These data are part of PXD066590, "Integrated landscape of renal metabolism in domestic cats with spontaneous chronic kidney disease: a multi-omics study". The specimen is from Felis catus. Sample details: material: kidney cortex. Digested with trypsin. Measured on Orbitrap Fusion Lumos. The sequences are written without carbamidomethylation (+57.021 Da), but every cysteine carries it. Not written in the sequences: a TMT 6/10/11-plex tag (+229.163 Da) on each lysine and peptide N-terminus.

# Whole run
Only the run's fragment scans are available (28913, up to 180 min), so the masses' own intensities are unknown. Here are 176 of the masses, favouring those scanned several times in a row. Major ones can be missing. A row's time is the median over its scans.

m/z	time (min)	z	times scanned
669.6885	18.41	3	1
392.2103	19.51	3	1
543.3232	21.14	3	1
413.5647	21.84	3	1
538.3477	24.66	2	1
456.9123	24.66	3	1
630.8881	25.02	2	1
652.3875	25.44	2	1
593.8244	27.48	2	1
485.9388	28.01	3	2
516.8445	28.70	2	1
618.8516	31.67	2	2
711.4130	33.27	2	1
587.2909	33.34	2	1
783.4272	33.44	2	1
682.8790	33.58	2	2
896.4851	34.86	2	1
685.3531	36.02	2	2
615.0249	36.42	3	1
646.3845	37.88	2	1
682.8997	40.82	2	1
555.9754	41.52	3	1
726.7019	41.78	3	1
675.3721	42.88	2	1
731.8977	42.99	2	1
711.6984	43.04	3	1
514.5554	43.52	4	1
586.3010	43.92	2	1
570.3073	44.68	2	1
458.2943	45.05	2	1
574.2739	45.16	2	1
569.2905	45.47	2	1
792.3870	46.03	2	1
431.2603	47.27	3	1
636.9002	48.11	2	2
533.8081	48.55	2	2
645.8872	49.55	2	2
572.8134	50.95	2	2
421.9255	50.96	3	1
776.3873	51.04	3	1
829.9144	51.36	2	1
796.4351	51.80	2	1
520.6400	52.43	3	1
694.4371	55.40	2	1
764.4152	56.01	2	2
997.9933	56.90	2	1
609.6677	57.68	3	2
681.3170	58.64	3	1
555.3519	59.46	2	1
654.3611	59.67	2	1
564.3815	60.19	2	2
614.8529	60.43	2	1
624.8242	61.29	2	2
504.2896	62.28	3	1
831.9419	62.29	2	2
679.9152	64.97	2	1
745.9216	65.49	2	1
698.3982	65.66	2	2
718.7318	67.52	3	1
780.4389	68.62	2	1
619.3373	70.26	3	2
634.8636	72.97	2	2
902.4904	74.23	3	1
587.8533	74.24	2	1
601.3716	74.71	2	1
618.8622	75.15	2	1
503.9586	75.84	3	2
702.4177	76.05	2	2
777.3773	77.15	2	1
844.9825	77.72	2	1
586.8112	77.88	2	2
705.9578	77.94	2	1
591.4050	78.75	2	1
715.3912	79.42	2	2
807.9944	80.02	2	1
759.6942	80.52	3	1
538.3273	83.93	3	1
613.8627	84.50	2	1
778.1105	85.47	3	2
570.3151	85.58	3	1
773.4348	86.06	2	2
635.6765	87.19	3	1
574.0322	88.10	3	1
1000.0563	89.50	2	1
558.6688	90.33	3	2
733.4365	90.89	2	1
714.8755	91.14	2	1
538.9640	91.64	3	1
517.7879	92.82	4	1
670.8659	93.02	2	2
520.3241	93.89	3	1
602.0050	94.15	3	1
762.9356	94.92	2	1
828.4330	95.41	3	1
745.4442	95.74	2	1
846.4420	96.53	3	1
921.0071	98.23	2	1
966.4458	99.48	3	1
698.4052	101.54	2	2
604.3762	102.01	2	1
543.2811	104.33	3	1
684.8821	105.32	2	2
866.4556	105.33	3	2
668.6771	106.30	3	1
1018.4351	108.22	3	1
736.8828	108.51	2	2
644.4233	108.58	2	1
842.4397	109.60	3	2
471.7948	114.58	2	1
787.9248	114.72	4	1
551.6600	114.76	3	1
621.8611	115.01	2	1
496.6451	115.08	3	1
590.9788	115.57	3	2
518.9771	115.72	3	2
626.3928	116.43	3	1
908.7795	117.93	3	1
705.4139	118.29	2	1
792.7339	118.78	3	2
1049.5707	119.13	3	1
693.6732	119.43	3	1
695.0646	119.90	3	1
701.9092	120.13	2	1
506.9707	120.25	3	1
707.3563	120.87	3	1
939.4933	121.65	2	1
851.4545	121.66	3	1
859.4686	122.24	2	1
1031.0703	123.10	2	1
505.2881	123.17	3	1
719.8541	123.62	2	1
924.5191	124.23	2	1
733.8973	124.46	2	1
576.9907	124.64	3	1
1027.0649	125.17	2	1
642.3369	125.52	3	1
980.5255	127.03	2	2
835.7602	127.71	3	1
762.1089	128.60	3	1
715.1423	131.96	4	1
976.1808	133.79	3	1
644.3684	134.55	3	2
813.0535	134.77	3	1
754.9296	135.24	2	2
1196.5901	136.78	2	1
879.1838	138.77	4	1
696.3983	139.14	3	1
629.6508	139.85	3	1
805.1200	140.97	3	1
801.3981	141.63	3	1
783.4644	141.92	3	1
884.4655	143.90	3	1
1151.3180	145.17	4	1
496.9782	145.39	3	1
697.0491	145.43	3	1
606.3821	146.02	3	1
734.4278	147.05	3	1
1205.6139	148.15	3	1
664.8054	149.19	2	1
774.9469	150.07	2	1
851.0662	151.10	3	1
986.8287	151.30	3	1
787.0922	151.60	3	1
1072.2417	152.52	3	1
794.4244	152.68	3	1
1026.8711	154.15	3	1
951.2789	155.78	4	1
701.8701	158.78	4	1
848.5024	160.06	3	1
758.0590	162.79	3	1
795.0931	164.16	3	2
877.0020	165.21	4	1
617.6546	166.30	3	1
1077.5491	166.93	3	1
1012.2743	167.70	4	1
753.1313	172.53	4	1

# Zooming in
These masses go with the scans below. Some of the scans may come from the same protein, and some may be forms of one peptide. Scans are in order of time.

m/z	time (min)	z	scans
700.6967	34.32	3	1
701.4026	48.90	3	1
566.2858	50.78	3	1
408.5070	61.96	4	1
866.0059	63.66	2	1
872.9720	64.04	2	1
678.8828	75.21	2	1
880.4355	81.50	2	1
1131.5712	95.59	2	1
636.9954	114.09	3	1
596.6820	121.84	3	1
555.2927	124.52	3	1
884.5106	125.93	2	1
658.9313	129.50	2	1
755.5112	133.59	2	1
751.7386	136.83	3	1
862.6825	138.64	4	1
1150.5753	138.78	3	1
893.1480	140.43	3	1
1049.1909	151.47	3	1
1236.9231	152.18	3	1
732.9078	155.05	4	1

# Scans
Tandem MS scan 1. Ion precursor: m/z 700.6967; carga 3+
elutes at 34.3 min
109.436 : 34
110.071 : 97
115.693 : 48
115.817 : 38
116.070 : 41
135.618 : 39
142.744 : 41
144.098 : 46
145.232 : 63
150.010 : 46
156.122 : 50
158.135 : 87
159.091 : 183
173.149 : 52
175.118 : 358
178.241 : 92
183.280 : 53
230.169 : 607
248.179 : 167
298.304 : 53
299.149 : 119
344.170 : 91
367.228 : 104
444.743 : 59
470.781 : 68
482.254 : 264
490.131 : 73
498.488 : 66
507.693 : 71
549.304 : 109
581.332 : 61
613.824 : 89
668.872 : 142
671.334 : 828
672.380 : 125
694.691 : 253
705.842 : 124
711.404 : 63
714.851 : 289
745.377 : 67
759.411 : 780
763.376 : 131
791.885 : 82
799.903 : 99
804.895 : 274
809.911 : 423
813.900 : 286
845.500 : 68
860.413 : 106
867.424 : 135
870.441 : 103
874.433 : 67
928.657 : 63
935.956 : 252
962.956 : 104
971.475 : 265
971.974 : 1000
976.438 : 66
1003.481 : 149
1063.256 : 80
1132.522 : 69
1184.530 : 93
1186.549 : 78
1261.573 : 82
Top hit: HDKEEEDSPTLWR (high)
Marked peaks: 671.334 is b7^2, 759.411 is y6, 230.169 is intact tag, 809.911 is y11^2, 175.118 is y1, 714.851 is b8^2, 813.900 is b10^2, 804.895 is b10-H2O^2, 482.254 is b2, 694.691 is p-H2O^3, 159.091 is W immonium, 1003.481 is y8, 867.424 is y12^2, 763.376 is b9^2, 672.380 is y5, 705.842 is b8-H2O^2, 549.304 is b5^2, 367.228 is b1, 870.441 is b11^2, 110.071 is H immonium, 344.170 is y2-NH3, 613.824 is b6^2, 1261.573 is y10, 1132.522 is y9, 874.433 is y7

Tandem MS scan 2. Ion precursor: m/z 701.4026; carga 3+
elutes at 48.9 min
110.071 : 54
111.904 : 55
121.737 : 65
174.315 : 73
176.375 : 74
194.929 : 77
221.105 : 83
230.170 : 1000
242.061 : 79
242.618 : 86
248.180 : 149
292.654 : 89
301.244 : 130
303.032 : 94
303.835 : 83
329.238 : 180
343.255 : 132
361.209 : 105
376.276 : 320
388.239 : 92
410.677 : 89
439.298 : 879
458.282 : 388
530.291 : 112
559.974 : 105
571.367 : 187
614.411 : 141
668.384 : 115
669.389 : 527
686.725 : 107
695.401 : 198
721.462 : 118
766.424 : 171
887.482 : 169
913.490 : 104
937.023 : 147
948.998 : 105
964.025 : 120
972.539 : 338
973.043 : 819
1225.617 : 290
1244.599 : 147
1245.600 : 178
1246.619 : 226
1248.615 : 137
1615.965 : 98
Top hit: VEITYTSSDGSKK (fairly high)
Marked peaks: 230.170 is intact tag, 439.298 is y4^2, 458.282 is b2, 376.276 is y1, 1225.617 is b9, 695.401 is p-H2O^3, 571.367 is b3, 329.238 is b1, 766.424 is y10^2, 887.482 is y12^2, 301.244 is a1

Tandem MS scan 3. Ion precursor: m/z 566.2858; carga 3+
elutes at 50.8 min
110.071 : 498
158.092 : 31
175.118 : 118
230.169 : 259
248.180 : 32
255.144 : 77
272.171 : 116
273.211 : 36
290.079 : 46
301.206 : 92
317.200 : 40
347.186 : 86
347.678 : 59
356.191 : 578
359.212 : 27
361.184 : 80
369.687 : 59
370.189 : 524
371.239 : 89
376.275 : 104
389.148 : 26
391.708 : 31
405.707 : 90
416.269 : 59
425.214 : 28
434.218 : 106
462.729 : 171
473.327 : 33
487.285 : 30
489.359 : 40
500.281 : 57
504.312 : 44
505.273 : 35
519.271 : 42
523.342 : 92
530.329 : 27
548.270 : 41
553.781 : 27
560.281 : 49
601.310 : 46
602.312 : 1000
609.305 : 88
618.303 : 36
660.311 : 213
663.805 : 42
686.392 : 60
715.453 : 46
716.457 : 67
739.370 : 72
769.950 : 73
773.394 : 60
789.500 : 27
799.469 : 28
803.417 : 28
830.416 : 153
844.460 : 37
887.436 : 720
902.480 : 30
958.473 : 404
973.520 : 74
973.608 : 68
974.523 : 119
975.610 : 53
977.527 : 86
Top hit: AWDHAGGLCEVPR (high)
Marked peaks: 602.312 is b3, 887.436 is y8, 370.189 is b4^2, 110.071 is H immonium, 958.473 is y9, 230.169 is intact tag, 660.311 is y5, 462.729 is b7^2, 830.416 is y7, 175.118 is y1, 272.171 is y2, 434.218 is b6^2, 301.206 is b1, 405.707 is b5^2, 371.239 is y3, 361.184 is b4-H2O^2, 255.144 is y2-NH3, 739.370 is b4, 773.394 is y6, 500.281 is y4, 560.281 is p-H2O^3, 290.079 is int CE, 519.271 is b8^2, 663.805 is b10^2, 548.270 is y10^2, 273.211 is a1, 158.092 is y1-NH3, 487.285 is b2, 425.214 is b6-H2O^2, 389.148 is int CEV

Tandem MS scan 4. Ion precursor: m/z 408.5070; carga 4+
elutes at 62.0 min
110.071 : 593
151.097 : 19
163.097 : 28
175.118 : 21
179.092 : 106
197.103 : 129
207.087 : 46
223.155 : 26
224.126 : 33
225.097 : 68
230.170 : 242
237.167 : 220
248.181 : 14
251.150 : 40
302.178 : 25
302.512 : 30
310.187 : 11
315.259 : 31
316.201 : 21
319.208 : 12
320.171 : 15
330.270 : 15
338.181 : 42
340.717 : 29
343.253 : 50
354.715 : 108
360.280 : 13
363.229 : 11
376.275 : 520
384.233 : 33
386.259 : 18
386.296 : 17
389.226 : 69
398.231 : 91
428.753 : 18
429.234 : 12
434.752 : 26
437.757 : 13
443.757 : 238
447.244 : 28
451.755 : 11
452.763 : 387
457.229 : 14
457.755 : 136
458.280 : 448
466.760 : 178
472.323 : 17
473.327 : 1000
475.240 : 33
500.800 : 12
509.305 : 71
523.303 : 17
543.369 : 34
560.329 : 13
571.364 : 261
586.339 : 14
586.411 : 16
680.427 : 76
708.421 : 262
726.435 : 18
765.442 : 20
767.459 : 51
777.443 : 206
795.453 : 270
Top hit: IDIHSHILPK (high)
Marked peaks: 473.327 is y2, 110.071 is H immonium, 376.275 is y1, 458.280 is b2, 795.453 is b5, 708.421 is b4, 571.364 is b3, 230.170 is intact tag, 237.167 is y2^2, 777.443 is b5-H2O, 466.760 is b6^2, 457.755 is b6-H2O^2, 197.103 is int HS-CO, 354.715 is b4^2, 398.231 is b5^2, 680.427 is a4, 389.226 is b5-H2O^2, 225.097 is int HS, 767.459 is a5, 343.253 is b1, 207.087 is int HS-H2O, 338.181 is int IHS, 251.150 is int IH, 543.369 is a3, 475.240 is int IHSH, 315.259 is a1, 223.155 is int IH-CO, 523.303 is b7^2, 586.411 is y3, 320.171 is int IHS-H2O

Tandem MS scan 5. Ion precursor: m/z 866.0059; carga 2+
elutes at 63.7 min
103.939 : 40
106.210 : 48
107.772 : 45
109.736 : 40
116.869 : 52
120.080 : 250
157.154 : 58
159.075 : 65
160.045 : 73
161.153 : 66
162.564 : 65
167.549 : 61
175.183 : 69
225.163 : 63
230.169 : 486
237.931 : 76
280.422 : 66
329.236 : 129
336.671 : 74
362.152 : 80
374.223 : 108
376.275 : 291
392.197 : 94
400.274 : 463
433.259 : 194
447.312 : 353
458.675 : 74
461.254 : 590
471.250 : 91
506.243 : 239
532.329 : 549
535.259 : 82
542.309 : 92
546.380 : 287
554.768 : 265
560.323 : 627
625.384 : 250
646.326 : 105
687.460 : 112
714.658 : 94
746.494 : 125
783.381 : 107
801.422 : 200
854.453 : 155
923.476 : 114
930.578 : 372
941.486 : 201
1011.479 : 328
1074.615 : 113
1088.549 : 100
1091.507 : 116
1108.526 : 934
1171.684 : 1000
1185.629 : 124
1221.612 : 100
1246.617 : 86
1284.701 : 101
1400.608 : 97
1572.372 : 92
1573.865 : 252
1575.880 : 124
Top hit: GSSVPGSPSSIVAK (high)
Marked peaks: 1171.684 is y10, 560.323 is b4, 461.254 is b3, 532.329 is a4, 230.169 is intact tag, 930.578 is y7, 447.312 is y2, 376.275 is y1, 546.380 is y3, 801.422 is b7, 433.259 is a3, 746.494 is y5, 1185.629 is b11, 374.223 is b2, 1284.701 is b12, 542.309 is b4-H2O

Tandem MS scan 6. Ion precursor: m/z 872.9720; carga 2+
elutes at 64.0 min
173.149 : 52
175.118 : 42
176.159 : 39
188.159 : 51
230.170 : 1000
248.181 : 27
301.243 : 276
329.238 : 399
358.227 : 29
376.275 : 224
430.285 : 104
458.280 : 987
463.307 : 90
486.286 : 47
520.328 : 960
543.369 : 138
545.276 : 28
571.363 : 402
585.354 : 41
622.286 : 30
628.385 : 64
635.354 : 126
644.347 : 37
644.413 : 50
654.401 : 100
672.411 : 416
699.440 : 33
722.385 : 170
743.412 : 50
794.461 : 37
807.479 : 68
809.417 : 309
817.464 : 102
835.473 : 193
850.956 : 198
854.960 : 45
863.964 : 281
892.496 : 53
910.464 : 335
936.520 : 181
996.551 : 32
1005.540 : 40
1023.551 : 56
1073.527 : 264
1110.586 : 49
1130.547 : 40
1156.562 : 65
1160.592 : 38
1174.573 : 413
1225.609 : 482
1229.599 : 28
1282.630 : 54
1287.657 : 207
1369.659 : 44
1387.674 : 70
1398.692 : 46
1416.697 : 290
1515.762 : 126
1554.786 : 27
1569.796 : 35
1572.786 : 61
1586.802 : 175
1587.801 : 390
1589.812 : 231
Relative to scan 2, the neutral mass is about 357.26 Da lighter. Shared peaks include scan 2's b1, b2, b3, b9 and y1.
Top hit: VEITYTSSDGSK (high)
Marked peaks: 230.170 is intact tag, 458.280 is b2, 520.328 is y3, 1225.609 is b9, 672.411 is b4, 1174.573 is y9, 571.363 is b3, 329.238 is b1, 910.464 is y7, 809.417 is y6, 1416.697 is y11, 863.964 is p-H2O^2, 301.243 is a1, 1073.527 is y8, 376.275 is y1, 1287.657 is y10, 835.473 is b5, 936.520 is b6, 722.385 is y5, 543.369 is a3, 635.354 is y4, 430.285 is a2, 817.464 is b5-H2O, 654.401 is b4-H2O, 463.307 is y2, 807.479 is a5, 1156.562 is y9-H2O, 1023.551 is b7, 1282.630 is b10, 644.413 is a4, 1110.586 is b8, 1398.692 is y11-H2O, 1369.659 is b11, 1005.540 is b7-H2O

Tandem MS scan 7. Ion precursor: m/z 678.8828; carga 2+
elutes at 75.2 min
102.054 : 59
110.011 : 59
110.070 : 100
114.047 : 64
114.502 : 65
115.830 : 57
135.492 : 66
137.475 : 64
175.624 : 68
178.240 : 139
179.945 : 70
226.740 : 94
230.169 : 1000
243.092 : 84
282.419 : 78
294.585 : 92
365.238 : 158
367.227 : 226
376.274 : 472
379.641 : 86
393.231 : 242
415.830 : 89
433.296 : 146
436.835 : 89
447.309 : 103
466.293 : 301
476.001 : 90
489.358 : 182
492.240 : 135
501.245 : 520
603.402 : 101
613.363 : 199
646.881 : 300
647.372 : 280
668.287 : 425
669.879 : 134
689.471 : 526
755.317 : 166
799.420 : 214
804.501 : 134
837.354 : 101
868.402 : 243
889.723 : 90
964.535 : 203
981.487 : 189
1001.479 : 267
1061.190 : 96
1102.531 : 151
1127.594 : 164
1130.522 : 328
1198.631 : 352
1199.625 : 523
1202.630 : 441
Top hit: YCDSLLK (high)
Marked peaks: 230.169 is intact tag, 689.471 is y4, 376.274 is y1, 668.287 is b3, 868.402 is b5, 393.231 is b1, 964.535 is y6, 981.487 is b6, 489.358 is y2, 755.317 is b4, 365.238 is a1, 804.501 is y5, 669.879 is p-H2O^2

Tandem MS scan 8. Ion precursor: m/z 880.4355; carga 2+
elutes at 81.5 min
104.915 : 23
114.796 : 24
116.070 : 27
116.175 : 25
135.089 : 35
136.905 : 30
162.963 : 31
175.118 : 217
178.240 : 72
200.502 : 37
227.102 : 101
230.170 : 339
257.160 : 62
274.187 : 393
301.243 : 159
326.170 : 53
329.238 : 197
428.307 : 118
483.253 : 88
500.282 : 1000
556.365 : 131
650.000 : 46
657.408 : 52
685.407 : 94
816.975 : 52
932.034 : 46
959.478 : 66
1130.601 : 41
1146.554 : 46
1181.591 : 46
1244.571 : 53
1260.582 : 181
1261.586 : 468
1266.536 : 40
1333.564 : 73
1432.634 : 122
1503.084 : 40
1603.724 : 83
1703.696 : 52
Top hit: VVQENCWDPEVR (high)
Marked peaks: 500.282 is y4, 274.187 is y2, 230.170 is intact tag, 175.118 is y1, 329.238 is b1, 1260.582 is b8, 301.243 is a1, 556.365 is b3, 428.307 is b2, 227.102 is int PE, 685.407 is b4, 483.253 is y4-NH3, 959.478 is b6, 257.160 is y2-NH3, 326.170 is int PEV, 657.408 is a4

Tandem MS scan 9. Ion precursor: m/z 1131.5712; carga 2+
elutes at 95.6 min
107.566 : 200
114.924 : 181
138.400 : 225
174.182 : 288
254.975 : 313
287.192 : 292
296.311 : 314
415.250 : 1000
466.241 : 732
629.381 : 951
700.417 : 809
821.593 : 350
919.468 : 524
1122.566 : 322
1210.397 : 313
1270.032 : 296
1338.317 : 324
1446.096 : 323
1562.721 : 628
Top hit: GQLTAPACSEVPLQDYQR (fairly high)
Marked peaks: 415.250 is b2, 629.381 is b4, 700.417 is b5, 466.241 is y3, 1562.721 is y13, 919.468 is y7, 1122.566 is p-H2O^2, 287.192 is b1

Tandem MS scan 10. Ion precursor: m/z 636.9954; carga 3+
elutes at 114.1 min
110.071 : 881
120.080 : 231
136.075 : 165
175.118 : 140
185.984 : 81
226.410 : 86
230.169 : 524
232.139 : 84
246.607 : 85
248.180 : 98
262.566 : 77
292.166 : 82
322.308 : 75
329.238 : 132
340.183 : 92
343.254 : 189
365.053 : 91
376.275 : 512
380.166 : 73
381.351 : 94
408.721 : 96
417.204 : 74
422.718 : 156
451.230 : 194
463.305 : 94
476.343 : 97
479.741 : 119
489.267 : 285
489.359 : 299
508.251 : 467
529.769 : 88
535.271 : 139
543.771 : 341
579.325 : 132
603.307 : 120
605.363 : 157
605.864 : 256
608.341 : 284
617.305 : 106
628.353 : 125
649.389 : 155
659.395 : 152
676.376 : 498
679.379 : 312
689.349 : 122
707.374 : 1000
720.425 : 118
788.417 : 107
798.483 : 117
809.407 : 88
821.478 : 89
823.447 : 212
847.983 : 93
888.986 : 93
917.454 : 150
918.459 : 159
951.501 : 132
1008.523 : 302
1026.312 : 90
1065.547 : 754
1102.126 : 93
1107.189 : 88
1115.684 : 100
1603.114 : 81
Top hit: VCFAHGGGAFPFTVGR (high)
Marked peaks: 707.374 is b4, 110.071 is H immonium, 1065.547 is y11, 230.169 is intact tag, 676.376 is y6, 508.251 is b8^2, 543.771 is b9^2, 679.379 is a4, 1008.523 is y10, 489.267 is b2, 608.341 is a3, 120.080 is F immonium, 823.447 is y7, 451.230 is b6^2, 422.718 is b5^2, 175.118 is y1, 329.238 is b1, 579.325 is y5, 951.501 is y9, 479.741 is b7^2, 617.305 is b10^2, 232.139 is y2

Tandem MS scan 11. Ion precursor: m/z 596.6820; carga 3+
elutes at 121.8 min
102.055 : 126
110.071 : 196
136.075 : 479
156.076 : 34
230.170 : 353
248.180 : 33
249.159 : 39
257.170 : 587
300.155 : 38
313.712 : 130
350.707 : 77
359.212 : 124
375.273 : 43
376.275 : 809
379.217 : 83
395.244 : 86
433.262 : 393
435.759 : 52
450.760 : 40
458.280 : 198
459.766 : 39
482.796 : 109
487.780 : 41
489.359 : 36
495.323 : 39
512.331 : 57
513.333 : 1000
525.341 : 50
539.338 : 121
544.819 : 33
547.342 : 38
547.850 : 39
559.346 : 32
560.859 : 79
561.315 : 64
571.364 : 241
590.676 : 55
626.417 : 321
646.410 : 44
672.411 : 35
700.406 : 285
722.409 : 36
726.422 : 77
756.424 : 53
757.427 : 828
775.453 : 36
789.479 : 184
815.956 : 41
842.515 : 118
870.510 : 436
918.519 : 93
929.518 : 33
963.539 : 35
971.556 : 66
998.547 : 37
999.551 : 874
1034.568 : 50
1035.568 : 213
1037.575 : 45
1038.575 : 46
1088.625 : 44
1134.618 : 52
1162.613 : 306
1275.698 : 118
Top hit: EVLEGLEYLHK (high)
Marked peaks: 513.333 is y2, 999.551 is b7, 757.427 is b5, 376.275 is y1, 257.170 is y2^2, 136.075 is Y immonium, 870.510 is b6, 230.170 is intact tag, 626.417 is y3, 1162.613 is b8, 700.406 is b4, 571.364 is b3, 458.280 is b2, 110.071 is H immonium, 789.479 is y4, 313.712 is y3^2, 102.055 is E immonium, 359.212 is b1, 842.515 is a6, 1275.698 is b9, 918.519 is y5, 395.244 is y4^2, 971.556 is a7, 590.676 is p-H2O^3, 1134.618 is a8, 1088.625 is y7, 450.760 is y5-H2O^2, 459.766 is y5^2, 495.323 is y2-H2O, 300.155 is int LEG, 672.411 is a4, 544.819 is y7^2

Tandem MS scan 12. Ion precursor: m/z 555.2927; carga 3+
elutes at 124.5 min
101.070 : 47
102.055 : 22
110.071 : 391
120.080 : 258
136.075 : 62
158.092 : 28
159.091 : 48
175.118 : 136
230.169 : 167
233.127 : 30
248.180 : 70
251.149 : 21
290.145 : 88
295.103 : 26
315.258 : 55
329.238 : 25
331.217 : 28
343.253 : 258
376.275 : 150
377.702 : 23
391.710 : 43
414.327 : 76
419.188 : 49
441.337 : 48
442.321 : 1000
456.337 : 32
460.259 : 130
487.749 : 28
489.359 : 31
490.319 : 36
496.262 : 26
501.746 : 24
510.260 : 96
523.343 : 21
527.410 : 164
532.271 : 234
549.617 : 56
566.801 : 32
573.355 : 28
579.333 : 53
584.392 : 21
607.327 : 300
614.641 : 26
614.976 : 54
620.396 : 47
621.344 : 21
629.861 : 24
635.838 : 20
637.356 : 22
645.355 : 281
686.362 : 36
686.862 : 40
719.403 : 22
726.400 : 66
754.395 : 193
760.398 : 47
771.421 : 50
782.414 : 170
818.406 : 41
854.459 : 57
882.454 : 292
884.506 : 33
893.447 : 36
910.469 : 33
Top hit: TEFFQHLIEDR (high)
Marked peaks: 110.071 is H immonium, 607.327 is b3, 882.454 is b5, 645.355 is y5, 120.080 is F immonium, 532.271 is y4, 754.395 is b4, 782.414 is y6, 230.169 is intact tag, 175.118 is y1, 460.259 is b2, 510.260 is b6^2, 290.145 is y2, 726.400 is a4, 854.459 is a5, 549.617 is p-NH3^3, 579.333 is a3, 419.188 is y3, 101.070 is Q immonium, 391.710 is y6^2, 893.447 is y7-NH3, 910.469 is y7, 566.801 is b7^2, 331.217 is b1, 158.092 is y1-NH3, 501.746 is b6-NH3^2, 102.055 is E immonium, 251.149 is int HL

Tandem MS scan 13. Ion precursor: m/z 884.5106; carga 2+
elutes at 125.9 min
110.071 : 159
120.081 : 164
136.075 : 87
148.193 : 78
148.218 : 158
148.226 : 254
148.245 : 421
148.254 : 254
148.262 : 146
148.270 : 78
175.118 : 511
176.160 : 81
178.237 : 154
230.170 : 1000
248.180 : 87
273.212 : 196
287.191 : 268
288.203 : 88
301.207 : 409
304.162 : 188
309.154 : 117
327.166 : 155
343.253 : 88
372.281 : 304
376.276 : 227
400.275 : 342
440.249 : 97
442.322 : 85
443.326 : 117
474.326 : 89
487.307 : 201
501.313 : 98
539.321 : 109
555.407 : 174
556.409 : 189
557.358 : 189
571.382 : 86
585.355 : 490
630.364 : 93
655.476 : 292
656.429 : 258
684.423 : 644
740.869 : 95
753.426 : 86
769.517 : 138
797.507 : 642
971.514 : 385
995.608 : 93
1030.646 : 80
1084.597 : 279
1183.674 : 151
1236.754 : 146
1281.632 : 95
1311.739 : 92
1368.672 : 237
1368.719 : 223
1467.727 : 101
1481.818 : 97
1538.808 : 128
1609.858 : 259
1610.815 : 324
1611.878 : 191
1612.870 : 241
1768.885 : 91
Top hit: GIGQVLPTQLVEER (high)
Marked peaks: 230.170 is intact tag, 684.423 is b5, 797.507 is b6, 175.118 is y1, 585.355 is b4, 971.514 is y8, 400.275 is b2, 372.281 is a2, 1084.597 is y9, 287.191 is b1, 656.429 is a5, 557.358 is a4, 304.162 is y2, 327.166 is int PTQ, 1183.674 is y10, 1236.754 is b10, 769.517 is a6, 309.154 is int PTQ-H2O, 539.321 is int PTQLV, 1481.818 is y13, 440.249 is int LPTQ, 995.608 is b8

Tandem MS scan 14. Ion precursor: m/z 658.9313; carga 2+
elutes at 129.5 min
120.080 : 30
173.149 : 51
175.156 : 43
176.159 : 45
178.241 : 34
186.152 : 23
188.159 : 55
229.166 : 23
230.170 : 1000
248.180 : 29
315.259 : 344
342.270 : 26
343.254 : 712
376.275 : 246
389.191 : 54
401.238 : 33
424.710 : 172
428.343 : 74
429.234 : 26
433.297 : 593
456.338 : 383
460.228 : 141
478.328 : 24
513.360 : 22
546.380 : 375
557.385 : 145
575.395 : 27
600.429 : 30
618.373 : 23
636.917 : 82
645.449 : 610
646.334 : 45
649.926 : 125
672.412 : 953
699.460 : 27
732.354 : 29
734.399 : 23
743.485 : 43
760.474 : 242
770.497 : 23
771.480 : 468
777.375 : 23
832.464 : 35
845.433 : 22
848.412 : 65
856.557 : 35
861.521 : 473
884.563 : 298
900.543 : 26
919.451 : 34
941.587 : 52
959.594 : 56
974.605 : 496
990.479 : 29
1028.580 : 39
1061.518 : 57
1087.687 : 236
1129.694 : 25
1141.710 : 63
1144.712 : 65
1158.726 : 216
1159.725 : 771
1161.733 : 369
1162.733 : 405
Top hit: LLTDVIGK (high)
Marked peaks: 230.170 is intact tag, 672.412 is b4, 343.254 is b1, 645.449 is y4, 433.297 is y2, 974.605 is y7, 861.521 is y6, 771.480 is b5, 456.338 is b2, 546.380 is y3, 315.259 is a1, 884.563 is b6, 376.275 is y1, 760.474 is y5, 557.385 is b3, 649.926 is p-H2O^2, 428.343 is a2, 941.587 is b7, 743.485 is a5, 429.234 is int LTDV

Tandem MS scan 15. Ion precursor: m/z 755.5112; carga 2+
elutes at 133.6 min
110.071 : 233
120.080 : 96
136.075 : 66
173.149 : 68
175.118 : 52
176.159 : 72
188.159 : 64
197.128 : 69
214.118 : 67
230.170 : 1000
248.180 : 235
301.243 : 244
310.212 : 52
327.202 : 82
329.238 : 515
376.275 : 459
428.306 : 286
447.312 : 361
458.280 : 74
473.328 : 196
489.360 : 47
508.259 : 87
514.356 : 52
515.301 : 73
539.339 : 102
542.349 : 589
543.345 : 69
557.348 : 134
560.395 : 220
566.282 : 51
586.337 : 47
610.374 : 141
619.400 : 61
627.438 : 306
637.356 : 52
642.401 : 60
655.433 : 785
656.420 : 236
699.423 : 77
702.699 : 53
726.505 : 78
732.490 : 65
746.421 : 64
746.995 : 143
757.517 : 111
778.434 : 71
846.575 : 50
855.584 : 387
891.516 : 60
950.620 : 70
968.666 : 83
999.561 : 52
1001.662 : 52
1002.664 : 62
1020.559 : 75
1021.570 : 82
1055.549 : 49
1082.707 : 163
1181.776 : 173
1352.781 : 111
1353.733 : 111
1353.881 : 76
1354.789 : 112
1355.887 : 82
Top hit: VVNIVPVIAK (high)
Marked peaks: 230.170 is intact tag, 655.433 is b4, 542.349 is b3, 329.238 is b1, 376.275 is y1, 855.584 is y6, 447.312 is y2, 627.438 is a4, 428.306 is b2, 301.243 is a1, 560.395 is y3, 1181.776 is y9, 1082.707 is y8, 746.995 is p-NH3^2, 968.666 is y7, 327.202 is int VNI, 950.620 is b7, 197.128 is int VP, 214.118 is int VN, 310.212 is int IVP, 514.356 is a3

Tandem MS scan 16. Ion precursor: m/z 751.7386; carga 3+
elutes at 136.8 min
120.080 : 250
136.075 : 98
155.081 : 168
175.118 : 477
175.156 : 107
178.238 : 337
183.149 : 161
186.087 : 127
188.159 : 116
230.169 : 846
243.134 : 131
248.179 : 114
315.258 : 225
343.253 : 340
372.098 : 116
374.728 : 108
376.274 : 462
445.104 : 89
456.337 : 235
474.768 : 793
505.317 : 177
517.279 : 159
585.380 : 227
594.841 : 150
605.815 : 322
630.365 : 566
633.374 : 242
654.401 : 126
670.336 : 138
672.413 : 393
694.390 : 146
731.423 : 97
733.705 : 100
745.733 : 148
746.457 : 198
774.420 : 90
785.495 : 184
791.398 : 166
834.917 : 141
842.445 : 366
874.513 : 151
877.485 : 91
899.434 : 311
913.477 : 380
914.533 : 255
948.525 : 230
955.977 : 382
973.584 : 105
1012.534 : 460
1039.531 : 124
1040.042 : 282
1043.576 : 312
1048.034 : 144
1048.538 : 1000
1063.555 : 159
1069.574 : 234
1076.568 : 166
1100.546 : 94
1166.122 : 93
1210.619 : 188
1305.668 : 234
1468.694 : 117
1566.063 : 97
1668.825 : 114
Top hit: LIESIEEFDAETKDR (high)
Marked peaks: 230.169 is intact tag, 474.768 is y6^2, 175.118 is y1, 672.413 is b4, 955.977 is y14^2, 343.253 is b1, 605.815 is y8^2, 1043.576 is b7, 899.434 is y13^2, 1040.042 is b14^2, 914.533 is b6, 120.080 is F immonium, 456.337 is b2, 1305.668 is b9, 948.525 is y6, 585.380 is b3, 315.258 is a1, 1210.619 is y8, 785.495 is b5, 791.398 is y11^2, 1063.555 is y7, 745.733 is p-H2O^3, 834.917 is y12^2, 670.336 is y9^2, 243.134 is int IE, 654.401 is b4-H2O, 1468.694 is y10, 1668.825 is y12, 374.728 is y4^2, 731.423 is y4-NH3, 877.485 is y5

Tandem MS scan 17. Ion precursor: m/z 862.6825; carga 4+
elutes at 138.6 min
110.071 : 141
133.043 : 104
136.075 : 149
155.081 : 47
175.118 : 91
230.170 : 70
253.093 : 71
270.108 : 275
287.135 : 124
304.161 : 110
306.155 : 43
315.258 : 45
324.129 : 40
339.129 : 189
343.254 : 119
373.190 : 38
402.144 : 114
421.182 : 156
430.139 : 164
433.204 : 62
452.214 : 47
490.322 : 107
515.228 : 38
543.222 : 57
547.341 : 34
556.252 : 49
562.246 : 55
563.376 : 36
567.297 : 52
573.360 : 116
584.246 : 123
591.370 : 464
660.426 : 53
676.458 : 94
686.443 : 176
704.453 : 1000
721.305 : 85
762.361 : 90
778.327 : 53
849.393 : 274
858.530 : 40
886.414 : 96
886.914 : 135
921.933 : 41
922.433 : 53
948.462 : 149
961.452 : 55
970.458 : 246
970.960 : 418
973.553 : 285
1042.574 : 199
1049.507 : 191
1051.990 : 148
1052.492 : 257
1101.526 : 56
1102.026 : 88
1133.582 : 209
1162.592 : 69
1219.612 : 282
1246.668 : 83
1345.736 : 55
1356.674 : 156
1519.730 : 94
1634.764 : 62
Top hit: IFTLPGDCLVYPAHDYHGLTVSTVEEER (high)
Marked peaks: 704.453 is b4, 591.370 is b3, 970.960 is y17^2+i, 973.553 is b7, 1219.612 is y11, 270.108 is int PGD, 849.393 is y7, 1052.492 is y18^2+i, 970.458 is y17^2, 1133.582 is b8, 1049.507 is y9, 686.443 is b4-H2O, 430.139 is int PGDC, 421.182 is int PAHD, 1356.674 is y12, 136.075 is Y immonium, 948.462 is y8, 1051.990 is y18^2, 110.071 is H immonium, 886.914 is y15^2+i, 287.135 is y2-NH3, 584.246 is int PAHDY, 343.254 is b1, 573.360 is b3-H2O, 304.161 is y2, 490.322 is b2, 133.043 is C(cam) immonium, 886.414 is y15^2, 676.458 is a4, 1519.730 is y13, 175.118 is y1, 762.361 is y6, 1102.026 is y19^2+i, 721.305 is int PAHDYH, 1246.668 is b9, 253.093 is int HD, 230.170 is intact tag, 1162.592 is y10, 1634.764 is y14, 433.204 is y3, 543.222 is int PGDCL, 1101.526 is y19^2, 562.246 is y4, 961.452 is y17-H2O^2, 1345.736 is b10, 922.433 is y16^2+i, 155.081 is int PG, 315.258 is a1, 306.155 is int PAH, 921.933 is y16^2, 324.129 is int AHD, 858.530 is b6, 373.190 is int CLV, 563.376 is a3

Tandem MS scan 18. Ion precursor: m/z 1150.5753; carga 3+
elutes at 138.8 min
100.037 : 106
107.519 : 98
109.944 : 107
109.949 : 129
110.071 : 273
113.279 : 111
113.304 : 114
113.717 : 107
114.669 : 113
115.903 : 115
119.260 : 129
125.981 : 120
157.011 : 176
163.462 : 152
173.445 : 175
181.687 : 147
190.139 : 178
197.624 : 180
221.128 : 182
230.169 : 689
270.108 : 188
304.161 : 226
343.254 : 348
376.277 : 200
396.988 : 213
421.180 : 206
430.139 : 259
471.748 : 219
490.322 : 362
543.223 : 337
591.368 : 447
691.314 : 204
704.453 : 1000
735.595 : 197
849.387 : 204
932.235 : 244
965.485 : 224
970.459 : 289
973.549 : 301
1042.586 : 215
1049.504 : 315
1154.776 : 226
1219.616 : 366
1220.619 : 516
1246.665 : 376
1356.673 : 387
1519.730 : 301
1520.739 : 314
Top hit: IFTLPGDCLVYPAHDYHGLTVSTVEEER as its M+2 isotope (fairly high)
Marked peaks: 704.453 is b4, 230.169 is intact tag, 1220.619 is y11+i, 591.368 is b3, 1356.673 is y12, 1246.665 is b9, 1219.616 is y11, 490.322 is b2, 343.254 is b1, 543.223 is int PGDCL, 1049.504 is y9, 1520.739 is y13+i, 973.549 is b7, 1519.730 is y13, 970.459 is y17^2, 110.071 is H immonium, 430.139 is int PGDC, 304.161 is y2, 421.180 is int PAHD, 849.387 is y7, 270.108 is int PGD

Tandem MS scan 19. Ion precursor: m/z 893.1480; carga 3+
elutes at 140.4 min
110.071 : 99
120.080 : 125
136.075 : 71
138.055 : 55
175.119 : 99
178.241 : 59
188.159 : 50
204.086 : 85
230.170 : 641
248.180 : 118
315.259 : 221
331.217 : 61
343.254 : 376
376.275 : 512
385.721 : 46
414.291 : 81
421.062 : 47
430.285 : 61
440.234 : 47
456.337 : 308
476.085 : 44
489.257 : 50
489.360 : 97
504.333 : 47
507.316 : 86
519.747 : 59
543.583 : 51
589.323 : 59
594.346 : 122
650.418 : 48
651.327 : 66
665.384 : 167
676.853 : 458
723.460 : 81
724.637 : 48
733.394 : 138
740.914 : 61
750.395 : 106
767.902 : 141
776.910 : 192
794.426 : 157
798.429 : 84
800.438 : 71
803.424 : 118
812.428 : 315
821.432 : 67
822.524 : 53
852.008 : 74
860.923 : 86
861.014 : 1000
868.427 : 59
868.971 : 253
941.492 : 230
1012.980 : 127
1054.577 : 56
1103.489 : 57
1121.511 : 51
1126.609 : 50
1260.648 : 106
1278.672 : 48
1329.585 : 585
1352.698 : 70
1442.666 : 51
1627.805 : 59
Top hit: LAPRPQSEEDLSALFEASMK (high)
Marked peaks: 230.170 is intact tag, 376.275 is y1, 676.853 is b10^2, 343.254 is b1, 812.428 is b13^2, 868.971 is b14^2, 941.492 is y6, 315.259 is a1, 776.910 is b12^2, 665.384 is y4, 794.426 is y5, 767.902 is b12-H2O^2, 733.394 is b11^2, 120.080 is F immonium, 594.346 is y3, 803.424 is b13-H2O^2, 507.316 is y2, 414.291 is b2, 1352.698 is b10, 1054.577 is y7, 650.418 is b4-NH3

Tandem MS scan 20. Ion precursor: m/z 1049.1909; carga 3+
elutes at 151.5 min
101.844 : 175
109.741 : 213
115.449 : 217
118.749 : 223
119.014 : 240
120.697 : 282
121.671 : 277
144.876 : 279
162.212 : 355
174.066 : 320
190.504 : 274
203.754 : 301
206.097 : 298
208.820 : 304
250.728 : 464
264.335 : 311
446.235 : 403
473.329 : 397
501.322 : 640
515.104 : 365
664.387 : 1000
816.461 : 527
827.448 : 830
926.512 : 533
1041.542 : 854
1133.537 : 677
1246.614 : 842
Top hit: SALYYVDLTGGQCELLSDDSLAVSSPR (fairly high)
Marked peaks: 664.387 is b4, 1041.542 is b7, 1246.614 is y12, 827.448 is b5, 1133.537 is y11, 501.322 is b3, 926.512 is b6, 816.461 is y8, 446.235 is y4, 473.329 is a3

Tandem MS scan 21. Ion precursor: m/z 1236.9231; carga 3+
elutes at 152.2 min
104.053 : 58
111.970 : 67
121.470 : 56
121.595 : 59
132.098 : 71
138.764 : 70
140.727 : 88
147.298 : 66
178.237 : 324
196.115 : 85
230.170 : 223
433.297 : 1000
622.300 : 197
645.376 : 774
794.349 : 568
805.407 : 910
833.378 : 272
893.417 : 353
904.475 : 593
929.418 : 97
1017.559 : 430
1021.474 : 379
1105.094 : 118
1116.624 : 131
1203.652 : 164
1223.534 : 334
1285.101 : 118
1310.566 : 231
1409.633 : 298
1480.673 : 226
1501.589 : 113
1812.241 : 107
Top hit: NYDGDVQSDSVAQGYGSLGMMTSVLVCPDGK (high)
Marked peaks: 433.297 is y2, 805.407 is y5, 645.376 is y4, 904.475 is y6, 794.349 is b5, 1017.559 is y7, 1021.474 is b7, 893.417 is b6, 1223.534 is b9, 1409.633 is b11, 1310.566 is b10, 1480.673 is b12, 230.170 is intact tag, 622.300 is b3, 1203.652 is y9, 1116.624 is y8, 104.053 is M immonium

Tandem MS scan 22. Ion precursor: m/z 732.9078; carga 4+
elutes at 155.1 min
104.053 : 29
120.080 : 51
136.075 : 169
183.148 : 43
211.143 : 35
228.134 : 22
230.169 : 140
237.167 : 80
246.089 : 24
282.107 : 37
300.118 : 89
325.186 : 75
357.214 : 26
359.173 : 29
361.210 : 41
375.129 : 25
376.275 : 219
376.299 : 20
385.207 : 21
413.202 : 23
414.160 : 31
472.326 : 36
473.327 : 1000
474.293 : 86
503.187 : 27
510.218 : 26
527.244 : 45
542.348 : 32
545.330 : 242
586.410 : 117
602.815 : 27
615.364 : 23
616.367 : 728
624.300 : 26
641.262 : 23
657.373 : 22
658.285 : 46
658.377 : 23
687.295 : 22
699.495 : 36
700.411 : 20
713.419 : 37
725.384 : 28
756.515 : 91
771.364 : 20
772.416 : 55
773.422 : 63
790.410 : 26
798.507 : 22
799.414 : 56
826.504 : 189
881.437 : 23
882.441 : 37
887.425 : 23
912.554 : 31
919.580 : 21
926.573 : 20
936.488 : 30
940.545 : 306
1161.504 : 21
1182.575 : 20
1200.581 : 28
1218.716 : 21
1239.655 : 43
Top hit: MLAAPINPSDINMIQGNYGLLPK (high)
Marked peaks: 473.327 is y2, 616.367 is b4, 940.545 is b7, 545.330 is b3, 376.275 is y1, 826.504 is b6, 136.075 is Y immonium, 230.169 is intact tag, 586.410 is y3, 756.515 is y5, 300.118 is int PSD, 474.293 is b2, 237.167 is y2^2, 325.186 is int PIN, 658.285 is int PSDINM, 527.244 is int PSDIN, 183.148 is int PI-CO, 1239.655 is b10, 361.210 is b1, 713.419 is b5, 282.107 is int PSD-H2O, 699.495 is y4, 211.143 is int PI, 912.554 is a7, 414.160 is int NPSD, 104.053 is M immonium, 359.173 is int INM, 624.300 is int PINPSD, 246.089 is int NM, 413.202 is int PSDI, 798.507 is a6, 228.134 is int IN, 919.580 is y6

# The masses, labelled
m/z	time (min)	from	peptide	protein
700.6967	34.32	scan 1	HDKEEEDSPTLWR	C20orf27
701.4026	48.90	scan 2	VEITYTSSDGSKK	IDH1
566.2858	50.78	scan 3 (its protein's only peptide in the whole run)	AWDHAGGLCEVPR	CLEC18A (rests on one peptide)
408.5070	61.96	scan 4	IDIHSHILPK	ACMSD
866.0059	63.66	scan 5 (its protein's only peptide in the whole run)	GSSVPGSPSSIVAK	DMTN (rests on one peptide)
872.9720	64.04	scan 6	VEITYTSSDGSK	IDH1
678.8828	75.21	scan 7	YCDSLLK	CUL1
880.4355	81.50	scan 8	VVQENCWDPEVR	ACMSD
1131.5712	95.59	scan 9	GQLTAPACSEVPLQDYQR	MECR
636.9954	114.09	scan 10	VCFAHGGGAFPFTVGR	ACMSD
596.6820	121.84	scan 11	EVLEGLEYLHK	OXSR1
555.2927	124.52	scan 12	TEFFQHLIEDR	SEC24B
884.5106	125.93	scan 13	GIGQVLPTQLVEER	PTK2
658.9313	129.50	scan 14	LLTDVIGK	ACMSD
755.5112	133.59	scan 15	VVNIVPVIAK	SEPTIN9
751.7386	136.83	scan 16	LIESIEEFDAETKDR	ACMSD
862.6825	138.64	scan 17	IFTLPGDCLVYPAHDYHGLTVSTVEEER	ETHE1
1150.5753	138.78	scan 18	IFTLPGDCLVYPAHDYHGLTVSTVEEER as its M+2 isotope	ETHE1
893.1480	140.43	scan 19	LAPRPQSEEDLSALFEASMK	ADHFE1
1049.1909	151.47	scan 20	SALYYVDLTGGQCELLSDDSLAVSSPR	RNF123
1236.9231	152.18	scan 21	NYDGDVQSDSVAQGYGSLGMMTSVLVCPDGK	IDH1
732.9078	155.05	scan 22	MLAAPINPSDINMIQGNYGLLPK	MECR

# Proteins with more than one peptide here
- Scans 2, 6 and 21: 3 peptides of Isocitrate dehydrogenase [NADP] (IDH1, A0ABI7YFB6). These scans cover residues 152-164 and 282-312 of its 425 residues.
- Scans 4, 8, 10, 14 and 16: 5 peptides of 2-amino-3-carboxymuconate-6-semialdehyde decarboxylase (ACMSD, A0ABI7Y5Y0). These scans cover residues 3-12, 48-59, 220-235, 276-283 and 304-318 of its 336 residues.
- Scans 9 and 22: 2 peptides of Enoyl-[acyl-carrier-protein] reductase, mitochondrial (MECR, A0ABI8A2H0). These scans cover residues 1-23 and 262-279 of its 298 residues.